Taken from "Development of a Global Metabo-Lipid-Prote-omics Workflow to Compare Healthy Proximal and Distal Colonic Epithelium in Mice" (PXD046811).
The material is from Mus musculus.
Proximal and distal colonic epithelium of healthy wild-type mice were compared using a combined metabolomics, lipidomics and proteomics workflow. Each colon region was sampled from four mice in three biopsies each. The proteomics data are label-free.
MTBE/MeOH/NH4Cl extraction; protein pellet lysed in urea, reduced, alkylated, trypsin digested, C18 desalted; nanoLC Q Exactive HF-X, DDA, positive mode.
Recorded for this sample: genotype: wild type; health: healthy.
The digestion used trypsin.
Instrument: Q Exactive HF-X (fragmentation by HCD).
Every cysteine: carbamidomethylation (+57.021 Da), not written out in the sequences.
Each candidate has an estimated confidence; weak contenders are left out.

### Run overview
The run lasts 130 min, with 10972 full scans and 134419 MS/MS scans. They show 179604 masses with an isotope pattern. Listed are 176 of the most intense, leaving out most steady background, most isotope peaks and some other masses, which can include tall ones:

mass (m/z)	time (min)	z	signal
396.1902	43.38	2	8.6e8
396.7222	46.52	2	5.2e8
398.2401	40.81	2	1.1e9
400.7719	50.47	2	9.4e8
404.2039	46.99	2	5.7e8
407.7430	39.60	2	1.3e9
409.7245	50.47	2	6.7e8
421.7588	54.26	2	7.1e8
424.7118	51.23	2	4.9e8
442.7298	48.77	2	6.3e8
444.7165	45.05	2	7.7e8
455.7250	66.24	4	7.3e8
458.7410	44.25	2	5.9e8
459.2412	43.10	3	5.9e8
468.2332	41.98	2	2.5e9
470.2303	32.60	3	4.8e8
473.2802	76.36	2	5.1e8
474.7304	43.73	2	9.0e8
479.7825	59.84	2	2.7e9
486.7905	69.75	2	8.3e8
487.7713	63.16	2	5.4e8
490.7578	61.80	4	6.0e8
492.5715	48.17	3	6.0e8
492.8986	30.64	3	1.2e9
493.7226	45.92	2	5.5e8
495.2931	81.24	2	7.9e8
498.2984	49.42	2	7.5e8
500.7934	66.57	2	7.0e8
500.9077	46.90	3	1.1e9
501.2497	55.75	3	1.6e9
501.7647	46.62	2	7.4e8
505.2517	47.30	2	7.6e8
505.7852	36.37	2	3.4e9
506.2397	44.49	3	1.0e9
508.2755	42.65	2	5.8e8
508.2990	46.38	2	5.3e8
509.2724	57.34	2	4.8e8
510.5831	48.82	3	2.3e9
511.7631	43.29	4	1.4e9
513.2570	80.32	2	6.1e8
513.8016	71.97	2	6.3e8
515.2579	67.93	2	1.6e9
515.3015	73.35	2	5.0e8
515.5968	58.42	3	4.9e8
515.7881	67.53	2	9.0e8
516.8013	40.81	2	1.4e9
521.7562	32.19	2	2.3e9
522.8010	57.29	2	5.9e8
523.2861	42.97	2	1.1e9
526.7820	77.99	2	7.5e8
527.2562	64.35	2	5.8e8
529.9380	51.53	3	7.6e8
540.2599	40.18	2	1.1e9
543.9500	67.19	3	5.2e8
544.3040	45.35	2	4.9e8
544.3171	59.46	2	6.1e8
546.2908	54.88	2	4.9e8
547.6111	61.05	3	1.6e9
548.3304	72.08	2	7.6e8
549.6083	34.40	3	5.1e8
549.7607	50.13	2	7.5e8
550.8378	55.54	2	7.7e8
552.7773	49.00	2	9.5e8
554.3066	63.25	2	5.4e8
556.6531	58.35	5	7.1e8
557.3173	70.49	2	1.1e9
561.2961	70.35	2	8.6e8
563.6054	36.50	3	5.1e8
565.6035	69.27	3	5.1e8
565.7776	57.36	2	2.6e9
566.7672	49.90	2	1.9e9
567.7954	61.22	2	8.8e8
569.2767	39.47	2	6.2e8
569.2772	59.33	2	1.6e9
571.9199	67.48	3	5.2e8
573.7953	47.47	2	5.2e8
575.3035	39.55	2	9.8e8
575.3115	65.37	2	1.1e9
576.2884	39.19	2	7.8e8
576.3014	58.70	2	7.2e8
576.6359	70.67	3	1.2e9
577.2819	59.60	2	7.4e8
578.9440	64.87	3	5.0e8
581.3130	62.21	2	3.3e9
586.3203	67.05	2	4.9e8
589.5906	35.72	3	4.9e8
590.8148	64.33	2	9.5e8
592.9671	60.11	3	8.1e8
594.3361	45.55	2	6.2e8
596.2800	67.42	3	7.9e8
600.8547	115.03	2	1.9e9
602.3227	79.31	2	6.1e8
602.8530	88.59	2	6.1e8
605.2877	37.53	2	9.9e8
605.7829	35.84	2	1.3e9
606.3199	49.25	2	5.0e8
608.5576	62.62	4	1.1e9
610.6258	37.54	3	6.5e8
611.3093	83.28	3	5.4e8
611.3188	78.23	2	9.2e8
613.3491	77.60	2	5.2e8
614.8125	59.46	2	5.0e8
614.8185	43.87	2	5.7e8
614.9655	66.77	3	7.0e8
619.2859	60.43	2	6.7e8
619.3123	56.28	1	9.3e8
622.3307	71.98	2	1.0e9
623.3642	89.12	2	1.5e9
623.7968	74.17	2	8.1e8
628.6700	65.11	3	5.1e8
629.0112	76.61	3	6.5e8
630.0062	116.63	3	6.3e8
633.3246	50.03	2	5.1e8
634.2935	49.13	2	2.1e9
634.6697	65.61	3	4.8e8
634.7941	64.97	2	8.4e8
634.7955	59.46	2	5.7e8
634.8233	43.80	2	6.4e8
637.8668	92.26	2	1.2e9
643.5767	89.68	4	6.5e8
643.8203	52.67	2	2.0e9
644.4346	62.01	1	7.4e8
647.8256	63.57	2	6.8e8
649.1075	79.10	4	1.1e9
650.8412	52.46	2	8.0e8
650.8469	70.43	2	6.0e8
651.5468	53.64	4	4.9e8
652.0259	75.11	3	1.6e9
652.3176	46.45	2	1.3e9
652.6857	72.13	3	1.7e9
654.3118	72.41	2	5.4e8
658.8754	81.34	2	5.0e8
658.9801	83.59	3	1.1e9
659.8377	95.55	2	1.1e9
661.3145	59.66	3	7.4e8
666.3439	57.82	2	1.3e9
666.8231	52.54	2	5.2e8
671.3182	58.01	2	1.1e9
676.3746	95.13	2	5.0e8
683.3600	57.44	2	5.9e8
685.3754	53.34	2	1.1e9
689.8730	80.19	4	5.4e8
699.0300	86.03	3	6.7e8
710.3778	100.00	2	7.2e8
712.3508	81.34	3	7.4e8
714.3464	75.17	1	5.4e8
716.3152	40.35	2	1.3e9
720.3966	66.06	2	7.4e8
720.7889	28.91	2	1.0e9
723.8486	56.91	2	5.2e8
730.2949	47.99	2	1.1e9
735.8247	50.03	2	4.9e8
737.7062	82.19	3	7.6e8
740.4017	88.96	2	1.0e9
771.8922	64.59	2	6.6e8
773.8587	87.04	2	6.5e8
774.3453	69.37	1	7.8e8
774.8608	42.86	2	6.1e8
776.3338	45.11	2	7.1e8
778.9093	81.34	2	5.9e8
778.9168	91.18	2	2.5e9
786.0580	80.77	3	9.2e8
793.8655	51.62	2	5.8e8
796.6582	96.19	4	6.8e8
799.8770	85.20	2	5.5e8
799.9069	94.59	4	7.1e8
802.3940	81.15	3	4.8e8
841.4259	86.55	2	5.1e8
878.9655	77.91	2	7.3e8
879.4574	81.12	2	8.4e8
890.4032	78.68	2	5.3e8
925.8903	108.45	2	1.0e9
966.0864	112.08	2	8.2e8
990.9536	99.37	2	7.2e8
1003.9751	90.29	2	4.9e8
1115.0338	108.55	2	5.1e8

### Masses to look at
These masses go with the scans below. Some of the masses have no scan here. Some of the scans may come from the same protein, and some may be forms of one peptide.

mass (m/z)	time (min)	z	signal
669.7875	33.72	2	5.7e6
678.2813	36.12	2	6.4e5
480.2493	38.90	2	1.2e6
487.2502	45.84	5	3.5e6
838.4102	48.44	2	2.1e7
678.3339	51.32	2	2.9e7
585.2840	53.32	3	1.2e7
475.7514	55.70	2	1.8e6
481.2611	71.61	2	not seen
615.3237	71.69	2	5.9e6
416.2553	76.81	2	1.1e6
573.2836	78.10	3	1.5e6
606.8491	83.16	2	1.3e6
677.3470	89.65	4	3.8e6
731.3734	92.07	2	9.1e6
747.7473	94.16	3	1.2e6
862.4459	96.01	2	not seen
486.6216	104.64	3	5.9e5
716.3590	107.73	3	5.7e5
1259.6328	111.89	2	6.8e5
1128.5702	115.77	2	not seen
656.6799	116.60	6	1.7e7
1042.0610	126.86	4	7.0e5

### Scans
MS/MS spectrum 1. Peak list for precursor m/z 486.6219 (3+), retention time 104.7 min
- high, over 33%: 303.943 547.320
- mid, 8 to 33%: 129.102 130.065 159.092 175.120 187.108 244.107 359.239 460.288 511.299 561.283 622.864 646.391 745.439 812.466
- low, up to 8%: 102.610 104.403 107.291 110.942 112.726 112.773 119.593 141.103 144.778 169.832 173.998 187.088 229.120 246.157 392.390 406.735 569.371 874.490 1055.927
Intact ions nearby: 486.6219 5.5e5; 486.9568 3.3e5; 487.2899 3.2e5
Explained peaks: y1 +R (175.120), y2 +A (246.157), y3 +L (359.239), y4 +T (460.288), y5 +S (547.320), y6 +V (646.391), b5 (569.371), b7 +GW (812.466), b7++ (406.735), internal VS (187.108), internal DL (229.120), internal GW (244.107), W immonium (159.092)
Candidate: VKDLLGWVSTLAR, 0.99
Source protein: Microtubule-actin cross-linking factor 1, isoforms 1/2/3/4 (Macf1, Q9QXZ0)

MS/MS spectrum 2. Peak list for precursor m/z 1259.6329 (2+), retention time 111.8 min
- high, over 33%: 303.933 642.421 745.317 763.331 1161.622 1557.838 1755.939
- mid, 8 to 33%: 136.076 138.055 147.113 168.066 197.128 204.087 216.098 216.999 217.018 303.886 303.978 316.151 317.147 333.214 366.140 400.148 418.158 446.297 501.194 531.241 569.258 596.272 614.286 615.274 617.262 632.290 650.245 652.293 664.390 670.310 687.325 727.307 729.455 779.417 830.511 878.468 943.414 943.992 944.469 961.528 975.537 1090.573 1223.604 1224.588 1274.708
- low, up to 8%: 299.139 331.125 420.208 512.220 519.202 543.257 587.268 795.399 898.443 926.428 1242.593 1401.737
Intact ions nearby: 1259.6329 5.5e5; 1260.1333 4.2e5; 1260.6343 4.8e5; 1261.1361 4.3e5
Explained peaks: y1 +K (147.113), y3 +SV (333.214), y4 +I (446.297), y6 +PV (642.421), y7 +S (729.455), y10 +EMT (1090.573), y11 +A (1161.622), y12 +L (1274.708), y14 +PW (1557.838), y14++ (779.417), y16 +PT (1755.939), y16++ (878.468), y17++ +M (943.992), b3 +LSD (316.151), b5 +SQ (531.241), b6 +T (632.290), b7 +M (763.331), b6-H2O (614.286), b7-H2O (745.317), b9-H2O (943.414), internal PV (197.128), internal SQ (216.098), internal SQT (317.147), internal DSQ (331.125), internal SDSQ (418.158)
Candidate: LSDSQTMPTPWLAEMTSPVISVK, 0.99
Source protein: Coxsackievirus and adenovirus receptor homolog (Cxadr, P97792)

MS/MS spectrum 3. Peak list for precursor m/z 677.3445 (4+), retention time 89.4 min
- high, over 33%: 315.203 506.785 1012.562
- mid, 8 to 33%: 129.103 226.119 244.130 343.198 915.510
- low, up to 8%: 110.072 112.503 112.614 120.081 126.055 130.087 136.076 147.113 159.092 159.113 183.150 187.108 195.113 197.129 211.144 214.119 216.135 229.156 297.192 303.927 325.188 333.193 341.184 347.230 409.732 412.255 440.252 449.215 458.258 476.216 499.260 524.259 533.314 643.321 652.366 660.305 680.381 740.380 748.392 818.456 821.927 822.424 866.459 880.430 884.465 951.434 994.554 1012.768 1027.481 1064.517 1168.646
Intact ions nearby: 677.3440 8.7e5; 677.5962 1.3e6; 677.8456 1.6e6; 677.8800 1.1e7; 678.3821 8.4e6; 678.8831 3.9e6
Explained peaks: y1 +K (147.113), y3 +SL (347.230), y11++ (643.321), y13++ +PL (748.392), y13+++ (499.260), y14++ +F (821.927), b4 (524.259), b8 (951.434), b8++ (476.216), b9 +I (1064.517), y1-H2O (129.103), y1-NH3 (130.087), H immonium (110.072), F immonium (120.081), W immonium (159.092), y14++ M+1 (822.424)
Candidate: WSHIPSENIFPLETNETNHISLK, 0.90
Source protein: Guanylyl cyclase C (Gucy2c, Q3UWA6)
Probable second peptide in the scan: VSGVPPPQIFWK, charge 2, m/z 677.88; its peaks: b2 (187.108), b3 (244.130), y2 (333.193), b4 (343.198), b5 (440.252), y6 (818.456), y7 (915.510), y8 (1012.562), y10 (1168.646)

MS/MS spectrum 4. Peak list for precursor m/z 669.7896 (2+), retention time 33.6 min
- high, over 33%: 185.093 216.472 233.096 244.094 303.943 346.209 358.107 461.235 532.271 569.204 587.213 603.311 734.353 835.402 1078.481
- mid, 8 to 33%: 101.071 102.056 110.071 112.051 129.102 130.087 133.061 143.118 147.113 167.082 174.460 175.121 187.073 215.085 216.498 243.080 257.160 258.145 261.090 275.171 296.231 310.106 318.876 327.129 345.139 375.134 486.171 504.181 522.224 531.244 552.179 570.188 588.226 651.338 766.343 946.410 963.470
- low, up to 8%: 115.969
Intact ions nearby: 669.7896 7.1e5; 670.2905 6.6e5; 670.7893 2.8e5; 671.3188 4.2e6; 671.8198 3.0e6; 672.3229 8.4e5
Explained peaks: y1 +R (175.121), y7 (835.402), y10 +GGE (1078.481), b2 +EM (261.090), b4 +GG (375.134), b5 +E (504.181), b9 (946.410), y10-NH3++ (531.244), b2-H2O (243.080), b5-H2O (486.171), a1 (102.056), a2 (233.096), internal GGE (244.094), internal EQS-H2O (327.129), internal EQS (345.139), Q immonium (101.071)
Candidate: EMGGEQSVQMSR, 0.90
Source protein: Microtubule-actin cross-linking factor 1, isoforms 1/2/3/4 (Macf1, Q9QXZ0)

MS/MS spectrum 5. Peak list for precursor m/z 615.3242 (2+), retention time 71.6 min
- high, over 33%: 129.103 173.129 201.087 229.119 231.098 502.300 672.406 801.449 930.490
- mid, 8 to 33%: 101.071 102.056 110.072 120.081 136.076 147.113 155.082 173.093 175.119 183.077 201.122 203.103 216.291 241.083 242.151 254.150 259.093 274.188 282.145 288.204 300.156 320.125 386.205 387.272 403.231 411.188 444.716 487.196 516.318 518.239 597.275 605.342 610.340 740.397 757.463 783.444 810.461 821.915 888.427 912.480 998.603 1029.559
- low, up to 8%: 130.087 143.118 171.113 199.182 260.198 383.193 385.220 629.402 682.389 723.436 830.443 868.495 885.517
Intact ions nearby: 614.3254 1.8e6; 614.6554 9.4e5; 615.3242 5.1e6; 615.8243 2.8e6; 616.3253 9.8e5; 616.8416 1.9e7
Explained peaks: y1 +R (175.119), y2 +V (274.188), y3 +I (387.272), y4 +D (502.300), y6 +GL (672.406), y7 +E (801.449), y8 +E (930.490), y9 +V (1029.559), b2 +EA (201.087), b3 +V (300.156), y7-H2O (783.444), y8-H2O (912.480), b2-H2O (183.077), b3-H2O (282.145), b4-H2O (411.188), a1 (102.056), a2 (173.093), internal AV-CO (143.118), internal AV (171.113), internal VE-CO (201.122), internal VE (229.119), internal EE-CO (231.098), internal EE-H2O (241.083), internal EE (259.093)
Candidate: EAVEEGLDIVR, 0.99
Source protein: Guanylyl cyclase C (Gucy2c, Q3UWA6)

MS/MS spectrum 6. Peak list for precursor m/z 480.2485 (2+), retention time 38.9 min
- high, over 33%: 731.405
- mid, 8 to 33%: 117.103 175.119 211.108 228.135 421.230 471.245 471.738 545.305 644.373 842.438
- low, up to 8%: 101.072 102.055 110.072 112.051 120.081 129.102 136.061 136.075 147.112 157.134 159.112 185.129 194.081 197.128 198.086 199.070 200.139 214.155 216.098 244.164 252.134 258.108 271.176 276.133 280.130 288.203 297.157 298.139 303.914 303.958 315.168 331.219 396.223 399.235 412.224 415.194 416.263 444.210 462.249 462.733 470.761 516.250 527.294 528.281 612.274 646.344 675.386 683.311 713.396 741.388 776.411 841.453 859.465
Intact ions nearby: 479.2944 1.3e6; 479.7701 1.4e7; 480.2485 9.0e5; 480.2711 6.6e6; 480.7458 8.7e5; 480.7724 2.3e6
Explained peaks: y1 +R (175.119), y2 +I (288.203), y3 +Q (416.263), y4 +E (545.305), b3 +EER (415.194), y2-NH3 (271.176), y3-NH3 (399.235), y4-H2O (527.294), y4-NH3 (528.281), a1 (102.055), p-H2O++ (471.245), p-NH3++ (471.738), Q immonium (101.072)
Candidate: EEREQIR, 0.65

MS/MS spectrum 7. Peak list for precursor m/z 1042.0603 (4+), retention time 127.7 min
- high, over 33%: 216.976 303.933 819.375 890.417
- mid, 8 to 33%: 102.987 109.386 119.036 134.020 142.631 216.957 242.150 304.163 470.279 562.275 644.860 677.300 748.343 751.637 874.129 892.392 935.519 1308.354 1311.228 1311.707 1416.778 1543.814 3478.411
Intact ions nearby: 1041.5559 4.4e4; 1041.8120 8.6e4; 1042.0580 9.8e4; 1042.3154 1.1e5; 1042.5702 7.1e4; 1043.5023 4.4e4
Explained peaks: y4 (562.275), y5 +D (677.300), y6 +A (748.343), y7 +A (819.375), y8 +A (890.417), y24+++ (874.129), b2 +LQ (242.150), b14 (1543.814), b24++ (1311.228)
Candidate: LQSLNLTGNRLDAFPPELFRPGALPLLSELAAADNCLR as its M+2 isotope, 0.55
Source protein: Leucine-rich repeat-containing protein 47 (Lrrc47, Q505F5), if the peptide is right

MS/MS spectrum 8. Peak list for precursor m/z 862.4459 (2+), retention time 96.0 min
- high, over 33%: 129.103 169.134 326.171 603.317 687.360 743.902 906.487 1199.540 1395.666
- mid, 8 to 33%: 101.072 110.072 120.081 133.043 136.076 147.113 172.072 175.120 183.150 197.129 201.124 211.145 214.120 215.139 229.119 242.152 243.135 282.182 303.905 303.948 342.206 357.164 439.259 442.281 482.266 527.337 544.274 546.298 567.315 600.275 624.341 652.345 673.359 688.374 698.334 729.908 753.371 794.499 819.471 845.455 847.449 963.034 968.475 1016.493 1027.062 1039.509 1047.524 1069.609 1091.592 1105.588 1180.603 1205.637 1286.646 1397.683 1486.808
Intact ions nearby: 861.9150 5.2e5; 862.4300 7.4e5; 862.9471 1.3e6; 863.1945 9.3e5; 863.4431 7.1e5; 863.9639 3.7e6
Explained peaks: y1 +K (147.113), y7 (847.449), y10 +FSV (1180.603), b5 (544.274), y1-H2O (129.103), F immonium (120.081)
Candidate: DKNSVFSVLDEEITK, 0.60
Source protein: Microtubule-actin cross-linking factor 1, isoforms 1/2/3/4 (Macf1, Q9QXZ0), if the peptide is right

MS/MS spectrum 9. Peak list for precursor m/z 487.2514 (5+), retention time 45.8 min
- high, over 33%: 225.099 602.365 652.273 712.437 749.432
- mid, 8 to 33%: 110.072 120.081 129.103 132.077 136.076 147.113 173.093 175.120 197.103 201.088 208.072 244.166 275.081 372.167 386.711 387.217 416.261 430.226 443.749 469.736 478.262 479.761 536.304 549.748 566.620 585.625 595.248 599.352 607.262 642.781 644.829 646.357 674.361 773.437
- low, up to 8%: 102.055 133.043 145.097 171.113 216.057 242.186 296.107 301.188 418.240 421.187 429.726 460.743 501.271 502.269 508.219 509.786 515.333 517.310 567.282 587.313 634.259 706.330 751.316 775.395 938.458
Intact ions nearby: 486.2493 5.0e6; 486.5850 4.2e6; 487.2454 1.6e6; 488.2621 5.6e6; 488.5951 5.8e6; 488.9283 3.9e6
Explained peaks: none made
Candidate: unidentified

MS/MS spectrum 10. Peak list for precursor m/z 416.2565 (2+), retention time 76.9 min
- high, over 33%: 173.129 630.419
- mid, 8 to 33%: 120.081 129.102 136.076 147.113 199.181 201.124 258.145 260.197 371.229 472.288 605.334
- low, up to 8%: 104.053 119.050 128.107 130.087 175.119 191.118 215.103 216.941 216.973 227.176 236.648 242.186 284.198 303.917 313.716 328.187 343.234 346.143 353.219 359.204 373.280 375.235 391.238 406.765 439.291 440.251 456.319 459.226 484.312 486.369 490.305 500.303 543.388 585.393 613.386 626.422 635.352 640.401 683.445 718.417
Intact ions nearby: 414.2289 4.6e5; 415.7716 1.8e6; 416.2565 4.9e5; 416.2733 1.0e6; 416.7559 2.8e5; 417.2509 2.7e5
Explained peaks: y1 +K (147.113), y2 +L (260.197), y3 +M (391.238), y4 +V (490.305), y5 +D (605.334), y6 +L (718.417), b2 +IL (227.176), y1-H2O (129.102), y1-NH3 (130.087), y2-H2O (242.186), a2 (199.181), M immonium (104.053)
Candidate: ILDVMLK, 0.99
Source protein: Coiled-coil domain-containing protein 134 (Ccdc134, Q8C7V8)

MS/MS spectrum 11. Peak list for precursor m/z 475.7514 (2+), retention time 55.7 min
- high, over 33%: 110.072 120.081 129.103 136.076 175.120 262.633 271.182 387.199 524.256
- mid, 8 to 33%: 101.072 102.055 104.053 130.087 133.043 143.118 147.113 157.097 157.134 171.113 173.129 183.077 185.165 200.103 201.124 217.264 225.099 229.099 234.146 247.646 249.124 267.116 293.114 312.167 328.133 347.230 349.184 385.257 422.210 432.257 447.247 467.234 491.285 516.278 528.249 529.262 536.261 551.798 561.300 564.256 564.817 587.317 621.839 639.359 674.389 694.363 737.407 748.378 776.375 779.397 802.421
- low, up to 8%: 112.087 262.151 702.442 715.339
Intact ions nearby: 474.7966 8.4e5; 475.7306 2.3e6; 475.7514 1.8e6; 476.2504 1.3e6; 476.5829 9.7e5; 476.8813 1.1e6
Explained peaks: y1 +R (175.120), y2 +S (262.151), y4 +AV (432.257), y5 +E (561.300), y6 +I (674.389), b7 (776.375), a1 (102.055), a2 (249.124), p-NH3++ (467.234), R-NH3 immonium (112.087), F immonium (120.081)
Candidate: EFIEAVSR, 0.99
Source protein: Protein DOP1B (Dop1b, Q3UHQ6)

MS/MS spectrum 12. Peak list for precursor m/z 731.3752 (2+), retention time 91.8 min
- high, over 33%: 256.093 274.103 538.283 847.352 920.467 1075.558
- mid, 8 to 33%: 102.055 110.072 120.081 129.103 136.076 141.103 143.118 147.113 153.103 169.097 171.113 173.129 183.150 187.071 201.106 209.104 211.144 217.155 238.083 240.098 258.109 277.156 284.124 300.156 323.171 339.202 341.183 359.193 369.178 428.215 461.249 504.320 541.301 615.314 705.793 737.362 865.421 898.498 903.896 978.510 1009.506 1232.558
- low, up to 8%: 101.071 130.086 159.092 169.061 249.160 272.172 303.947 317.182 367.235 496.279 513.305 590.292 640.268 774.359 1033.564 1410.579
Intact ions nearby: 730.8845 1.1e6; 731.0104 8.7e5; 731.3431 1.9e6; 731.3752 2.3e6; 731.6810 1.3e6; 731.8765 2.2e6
Explained peaks: y1 +K (147.113), y3 +WQ (461.249), y4 +E (590.292), y5 +F (737.362), y6 +Q (865.421), y7 +L (978.510), y8 +P (1075.558), y8++ (538.283), b2 +EG (187.071), b3 +S (274.103), y1-H2O (129.103), y1-NH3 (130.086), b2-H2O (169.061), b3-H2O (256.093), b4-H2O (369.178), a1 (102.055), internal PLQ (339.202), internal PLQFE (615.314), Q immonium (101.071), F immonium (120.081), W immonium (159.092)
Candidate: EGSLPLQFEWQK, 0.99
Source protein: Coxsackievirus and adenovirus receptor homolog (Cxadr, P97792)

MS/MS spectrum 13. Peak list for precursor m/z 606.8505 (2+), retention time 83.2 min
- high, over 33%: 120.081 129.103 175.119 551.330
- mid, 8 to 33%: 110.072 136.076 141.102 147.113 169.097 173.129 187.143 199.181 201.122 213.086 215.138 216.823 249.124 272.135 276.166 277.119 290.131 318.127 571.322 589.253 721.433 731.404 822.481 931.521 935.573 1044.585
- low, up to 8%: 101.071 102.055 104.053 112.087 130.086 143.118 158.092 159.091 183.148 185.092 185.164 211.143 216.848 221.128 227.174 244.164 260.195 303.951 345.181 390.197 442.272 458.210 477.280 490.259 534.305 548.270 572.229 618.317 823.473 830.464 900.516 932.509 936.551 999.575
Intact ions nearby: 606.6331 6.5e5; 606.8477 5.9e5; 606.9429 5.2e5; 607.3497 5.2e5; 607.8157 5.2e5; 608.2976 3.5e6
Explained peaks: y1 +R (175.119), y4 +SID (490.259), y5 +Q (618.317), y6 +L (731.404), y7 +V (830.464), y8 +T (931.521), y9 +L (1044.585), y10++ +P (571.322), b2 +AP (169.097), y1-NH3 (158.092), y2-H2O (272.135), a2 (141.102), Q immonium (101.071), R-NH3 immonium (112.087)
Candidate: APLTVLQSIDR, 0.99
Source protein: Microtubule-actin cross-linking factor 1, isoforms 1/2/3/4 (Macf1, Q9QXZ0)

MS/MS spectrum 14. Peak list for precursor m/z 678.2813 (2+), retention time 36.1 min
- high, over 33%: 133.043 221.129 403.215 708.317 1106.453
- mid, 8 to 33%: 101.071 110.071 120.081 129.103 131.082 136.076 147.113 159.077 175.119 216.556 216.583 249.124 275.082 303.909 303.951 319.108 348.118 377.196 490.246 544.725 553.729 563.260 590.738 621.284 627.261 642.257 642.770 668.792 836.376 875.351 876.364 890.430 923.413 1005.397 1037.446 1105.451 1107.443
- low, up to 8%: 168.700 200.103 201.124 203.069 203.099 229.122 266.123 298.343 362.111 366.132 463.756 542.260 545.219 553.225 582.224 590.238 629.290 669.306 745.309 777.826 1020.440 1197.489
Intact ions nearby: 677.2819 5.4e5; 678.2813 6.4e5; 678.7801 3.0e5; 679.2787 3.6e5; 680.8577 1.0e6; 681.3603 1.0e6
Explained peaks: y1 +R (175.119), y3 +PM (403.215), y4 +S (490.246), y5 +M (621.284), y6 +S (708.317), y7 +Q (836.376), y8 +S (923.413), y9 +N (1037.446), y10 +C (1197.489), b2 +SA (159.077), b3 +C (319.108), y9-NH3 (1020.440), y10-H2O++ (590.238), y10-NH3++ (590.738), a2 (131.082), internal CNS (362.111), Q immonium (101.071), C(cam) immonium (133.043)
Candidate: SACNSQSMSPMR, 0.99
Source protein: Growth factor receptor-bound protein 14 (Grb14, Q9JLM9)

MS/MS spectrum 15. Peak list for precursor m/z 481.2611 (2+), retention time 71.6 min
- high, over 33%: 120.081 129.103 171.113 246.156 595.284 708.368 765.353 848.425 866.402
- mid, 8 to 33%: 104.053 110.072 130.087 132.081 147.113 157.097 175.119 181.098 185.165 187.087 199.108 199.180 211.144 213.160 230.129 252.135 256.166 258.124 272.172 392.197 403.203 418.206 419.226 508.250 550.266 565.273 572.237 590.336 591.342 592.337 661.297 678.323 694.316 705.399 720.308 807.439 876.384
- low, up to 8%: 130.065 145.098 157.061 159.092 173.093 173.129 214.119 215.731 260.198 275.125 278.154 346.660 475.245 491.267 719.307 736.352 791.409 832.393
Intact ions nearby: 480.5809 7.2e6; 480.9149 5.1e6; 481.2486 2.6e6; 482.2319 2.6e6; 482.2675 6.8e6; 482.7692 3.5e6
Explained peaks: y1 +R (175.119), y2 +A (246.156), y6 (678.323), y7 +L (791.409), b2 +GI (171.113), y6-NH3 (661.297), M immonium (104.053)
Candidate: GILTSPM(+15.99)AR, 0.90
Source protein: HEAT repeat-containing protein 5A (Heatr5a, Q5PRF0)

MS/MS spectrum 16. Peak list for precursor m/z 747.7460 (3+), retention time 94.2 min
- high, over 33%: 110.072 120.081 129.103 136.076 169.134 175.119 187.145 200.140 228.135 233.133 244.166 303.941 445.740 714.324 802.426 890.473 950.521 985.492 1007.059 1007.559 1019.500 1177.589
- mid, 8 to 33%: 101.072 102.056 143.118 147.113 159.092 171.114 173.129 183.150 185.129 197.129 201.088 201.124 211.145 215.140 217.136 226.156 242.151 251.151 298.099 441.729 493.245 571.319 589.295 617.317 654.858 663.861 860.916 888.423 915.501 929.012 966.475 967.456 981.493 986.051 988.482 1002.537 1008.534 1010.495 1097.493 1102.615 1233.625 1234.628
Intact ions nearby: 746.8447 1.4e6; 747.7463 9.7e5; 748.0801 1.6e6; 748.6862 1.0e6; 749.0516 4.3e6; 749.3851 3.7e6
Explained peaks: y1 +R (175.119), y7 (890.473), y7++ (445.740), y8 +E (1019.500), Q immonium (101.072), E immonium (102.056), Y immonium (136.076)
Candidate: LKAQQEVLQALEPQVDYLR, 0.40 / RSEVVILFSAHSLPMSVVNR, 0.20
Source protein: Microtubule-actin cross-linking factor 1, isoforms 1/2/3/4 (Macf1, Q9QXZ0), if the peptide is right

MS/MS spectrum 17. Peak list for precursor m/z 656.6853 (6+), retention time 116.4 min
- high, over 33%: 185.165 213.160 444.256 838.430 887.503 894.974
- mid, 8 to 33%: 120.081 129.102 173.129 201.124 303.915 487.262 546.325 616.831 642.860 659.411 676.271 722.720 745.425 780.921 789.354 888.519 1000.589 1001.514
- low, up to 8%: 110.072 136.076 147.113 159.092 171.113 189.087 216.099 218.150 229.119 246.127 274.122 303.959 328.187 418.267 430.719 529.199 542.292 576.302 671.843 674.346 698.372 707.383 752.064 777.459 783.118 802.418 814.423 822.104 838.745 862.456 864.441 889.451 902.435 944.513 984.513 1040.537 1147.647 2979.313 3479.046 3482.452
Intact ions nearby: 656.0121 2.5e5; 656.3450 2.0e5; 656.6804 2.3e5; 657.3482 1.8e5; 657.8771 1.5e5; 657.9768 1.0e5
Explained peaks: none made
Candidate: no peptide assigned

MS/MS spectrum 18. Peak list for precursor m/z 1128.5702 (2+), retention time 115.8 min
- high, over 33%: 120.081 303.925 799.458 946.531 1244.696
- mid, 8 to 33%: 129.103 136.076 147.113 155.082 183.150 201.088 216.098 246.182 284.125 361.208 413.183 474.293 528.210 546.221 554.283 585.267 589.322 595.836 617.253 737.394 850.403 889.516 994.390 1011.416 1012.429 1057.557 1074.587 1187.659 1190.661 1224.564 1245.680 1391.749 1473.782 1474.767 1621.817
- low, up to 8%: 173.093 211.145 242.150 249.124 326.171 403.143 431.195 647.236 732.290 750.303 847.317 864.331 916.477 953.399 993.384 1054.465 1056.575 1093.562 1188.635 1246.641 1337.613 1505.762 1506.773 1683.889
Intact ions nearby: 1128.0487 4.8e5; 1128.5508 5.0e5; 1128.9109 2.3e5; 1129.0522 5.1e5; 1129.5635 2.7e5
Explained peaks: none made
Candidate: unidentified
Seems to contain ions of: EAFTDADNFGIQFPLDLDVK, charge 2, m/z 1128.05; its peaks: y1 (147.113), b2 (201.088), y2 (246.182), y3 (361.208), y4 (474.293), y5 (589.322), y7 (799.458), y8 (946.531), y9 (1074.587), y10 (1187.659), y11 (1244.696), y12 (1391.749)

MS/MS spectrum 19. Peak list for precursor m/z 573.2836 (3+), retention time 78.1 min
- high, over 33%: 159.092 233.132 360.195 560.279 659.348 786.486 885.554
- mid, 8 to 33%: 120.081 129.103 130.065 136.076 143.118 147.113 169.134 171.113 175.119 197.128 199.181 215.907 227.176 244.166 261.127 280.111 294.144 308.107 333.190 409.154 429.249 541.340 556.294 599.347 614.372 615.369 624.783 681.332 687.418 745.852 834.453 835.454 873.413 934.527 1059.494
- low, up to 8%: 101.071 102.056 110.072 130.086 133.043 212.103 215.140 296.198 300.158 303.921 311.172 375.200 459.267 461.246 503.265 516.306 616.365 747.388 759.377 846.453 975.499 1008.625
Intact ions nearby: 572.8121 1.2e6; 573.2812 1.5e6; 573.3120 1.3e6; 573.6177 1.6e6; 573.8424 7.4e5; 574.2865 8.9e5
Explained peaks: y1 +R (175.119), y3 +AE (375.200), y5 +GQ (560.279), y6 +V (659.348), b5 (599.347), b6 +C (759.377), b7 +N (873.413), b8 +W (1059.494), Q immonium (101.071), E immonium (102.056), C(cam) immonium (133.043), W immonium (159.092)
Candidate: KLEDLCNWVGQAER, 0.99
Source protein: Microtubule-actin cross-linking factor 1, isoforms 1/2/3/4 (Macf1, Q9QXZ0)

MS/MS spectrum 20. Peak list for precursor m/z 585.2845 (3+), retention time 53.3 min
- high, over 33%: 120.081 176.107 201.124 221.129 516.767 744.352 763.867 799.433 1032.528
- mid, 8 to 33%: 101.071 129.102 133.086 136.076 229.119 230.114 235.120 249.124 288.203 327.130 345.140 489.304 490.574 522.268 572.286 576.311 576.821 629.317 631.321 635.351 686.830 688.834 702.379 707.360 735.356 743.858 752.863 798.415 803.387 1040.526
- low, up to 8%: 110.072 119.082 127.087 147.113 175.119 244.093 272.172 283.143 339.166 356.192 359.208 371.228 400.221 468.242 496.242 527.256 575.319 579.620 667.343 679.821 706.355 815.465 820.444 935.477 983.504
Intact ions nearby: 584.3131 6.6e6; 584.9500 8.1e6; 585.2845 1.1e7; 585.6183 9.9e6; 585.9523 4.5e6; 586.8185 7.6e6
Explained peaks: y1 +R (175.119), y2 +P (272.172), y3 +S (359.208), y4 +Y (522.268), y5 +I (635.351), y6 +Y (798.415), y7 +H (935.477), y7++ (468.242), y8 +P (1032.528), y8++ (516.767), y10++ +TQ (631.321), y11++ +D (688.834), y12++ +Q (752.863), y13++ +T (803.387), b2 +FT (249.124), y9-NH3++ (572.286), y12-H2O++ (743.858), y12-NH3++ (744.352), a2 (221.129), internal TQ (230.114), internal PH (235.120), internal QD (244.093), internal TQD-H2O (327.130), internal TQD (345.140), Q immonium (101.071), H immonium (110.072), F immonium (120.081), Y immonium (136.076)
Candidate: FTQDTQPHYIYSPR as its M+1 isotope, 0.90

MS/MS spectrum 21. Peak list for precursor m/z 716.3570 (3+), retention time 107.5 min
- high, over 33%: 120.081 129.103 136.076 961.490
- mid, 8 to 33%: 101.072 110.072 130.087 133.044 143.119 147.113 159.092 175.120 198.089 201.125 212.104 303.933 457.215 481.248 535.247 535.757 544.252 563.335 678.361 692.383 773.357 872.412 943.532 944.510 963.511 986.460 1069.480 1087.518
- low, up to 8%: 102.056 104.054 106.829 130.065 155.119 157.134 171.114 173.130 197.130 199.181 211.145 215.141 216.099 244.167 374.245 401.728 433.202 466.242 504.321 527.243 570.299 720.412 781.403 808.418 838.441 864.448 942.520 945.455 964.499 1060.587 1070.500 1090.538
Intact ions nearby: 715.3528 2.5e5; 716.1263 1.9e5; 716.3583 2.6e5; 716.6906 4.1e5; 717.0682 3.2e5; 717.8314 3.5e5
Explained peaks: y1 +R (175.120), y4 +QLF (563.335), y5 +D (678.361), y6 +W (864.448), y7 +P (961.490), y7++ (481.248), b2 +NT (216.099), b4 +HL (466.242), b7 +CFV (872.412), b8 +N (986.460), b9 +T (1087.518), b9++ (544.252), b2-H2O (198.089), b9-H2O (1069.480), b9-H2O++ (535.247), internal TV-CO (173.130), internal VP (197.130), internal TV (201.125), Q immonium (101.072), H immonium (110.072), F immonium (120.081), C(cam) immonium (133.044), W immonium (159.092)
Candidate: NTHLCFVNTVPWDQLFR, 0.99
Source protein: Receptor tyrosine-protein kinase erbB-2 (Erbb2, P70424)

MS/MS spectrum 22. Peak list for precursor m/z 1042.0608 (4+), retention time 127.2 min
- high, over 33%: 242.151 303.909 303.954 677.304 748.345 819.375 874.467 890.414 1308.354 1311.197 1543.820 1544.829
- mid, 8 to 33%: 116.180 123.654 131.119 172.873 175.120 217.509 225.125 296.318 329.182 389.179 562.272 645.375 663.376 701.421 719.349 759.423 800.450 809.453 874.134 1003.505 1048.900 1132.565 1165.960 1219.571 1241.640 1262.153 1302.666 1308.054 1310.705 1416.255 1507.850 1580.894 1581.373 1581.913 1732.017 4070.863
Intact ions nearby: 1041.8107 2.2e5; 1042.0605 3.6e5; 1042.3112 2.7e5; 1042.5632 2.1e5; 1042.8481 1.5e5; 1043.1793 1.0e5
Explained peaks: y1 +R (175.120), y4 +NCL (562.272), y5 +D (677.304), y6 +A (748.345), y7 +A (819.375), y8 +A (890.414), y9 +L (1003.505), y11 +SE (1219.571), y23++ (1262.153), y24++ +P (1310.705), y24+++ (874.134), b2 +LQ (242.151), b3 +S (329.182), b14 (1543.820), b24++ (1311.197), b24+++ (874.467), b26++ +PL (1416.255), b2-NH3 (225.125), b8-H2O (809.453), b28-NH3++ (1507.850), b14 M+1 (1544.829)
Candidate: LQSLNLTGNRLDAFPPELFRPGALPLLSELAAADNCLR as its M+2 isotope, 0.90
Source protein: Leucine-rich repeat-containing protein 47 (Lrrc47, Q505F5)

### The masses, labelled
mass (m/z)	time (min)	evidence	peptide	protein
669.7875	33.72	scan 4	EMGGEQSVQMSR	Macf1
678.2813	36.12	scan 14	SACNSQSMSPMR	Grb14
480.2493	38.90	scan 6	EEREQIR (uncertain)	-
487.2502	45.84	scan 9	not assigned	-
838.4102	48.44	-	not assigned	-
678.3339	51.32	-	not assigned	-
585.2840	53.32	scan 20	FTQDTQPHYIYSPR as its M+1 isotope	-
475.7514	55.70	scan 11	EFIEAVSR	Dop1b
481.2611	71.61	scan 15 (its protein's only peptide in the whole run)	GILTSPM(+15.99)AR	Heatr5a (rests on one peptide)
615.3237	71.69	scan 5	EAVEEGLDIVR	Gucy2c
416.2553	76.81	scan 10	ILDVMLK	Ccdc134
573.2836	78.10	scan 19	KLEDLCNWVGQAER	Macf1
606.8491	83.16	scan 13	APLTVLQSIDR	Macf1
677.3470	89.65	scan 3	WSHIPSENIFPLETNETNHISLK	Gucy2c
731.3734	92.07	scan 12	EGSLPLQFEWQK	Cxadr
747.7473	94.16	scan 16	LKAQQEVLQALEPQVDYLR (only a guess)	Macf1, if the peptide is right
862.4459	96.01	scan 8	DKNSVFSVLDEEITK (uncertain)	Macf1, if the peptide is right
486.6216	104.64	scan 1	VKDLLGWVSTLAR	Macf1
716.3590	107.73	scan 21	NTHLCFVNTVPWDQLFR	Erbb2
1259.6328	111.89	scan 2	LSDSQTMPTPWLAEMTSPVISVK	Cxadr
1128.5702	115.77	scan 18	not assigned	-
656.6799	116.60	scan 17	not assigned	-
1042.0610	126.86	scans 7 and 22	LQSLNLTGNRLDAFPPELFRPGALPLLSELAAADNCLR as its M+2 isotope	Lrrc47

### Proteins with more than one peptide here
- Scans 1, 4, 13 and 19: 4 peptides of Microtubule-actin cross-linking factor 1, isoforms 1/2/3/4 (Macf1, Q9QXZ0). These scans cover residues 1431-1443, 2466-2476, 2951-2962 and 3582-3595 of its 7354 residues. Scans 8 and 16 may belong here too.
- Scans 2 and 12: 2 peptides of Coxsackievirus and adenovirus receptor homolog (Cxadr, P97792). These scans cover residues 166-200 of its 365 residues.
- Scans 3 and 5: 2 peptides of Guanylyl cyclase C (Gucy2c, Q3UWA6). These scans cover residues 56-66 and 468-490 of its 1072 residues.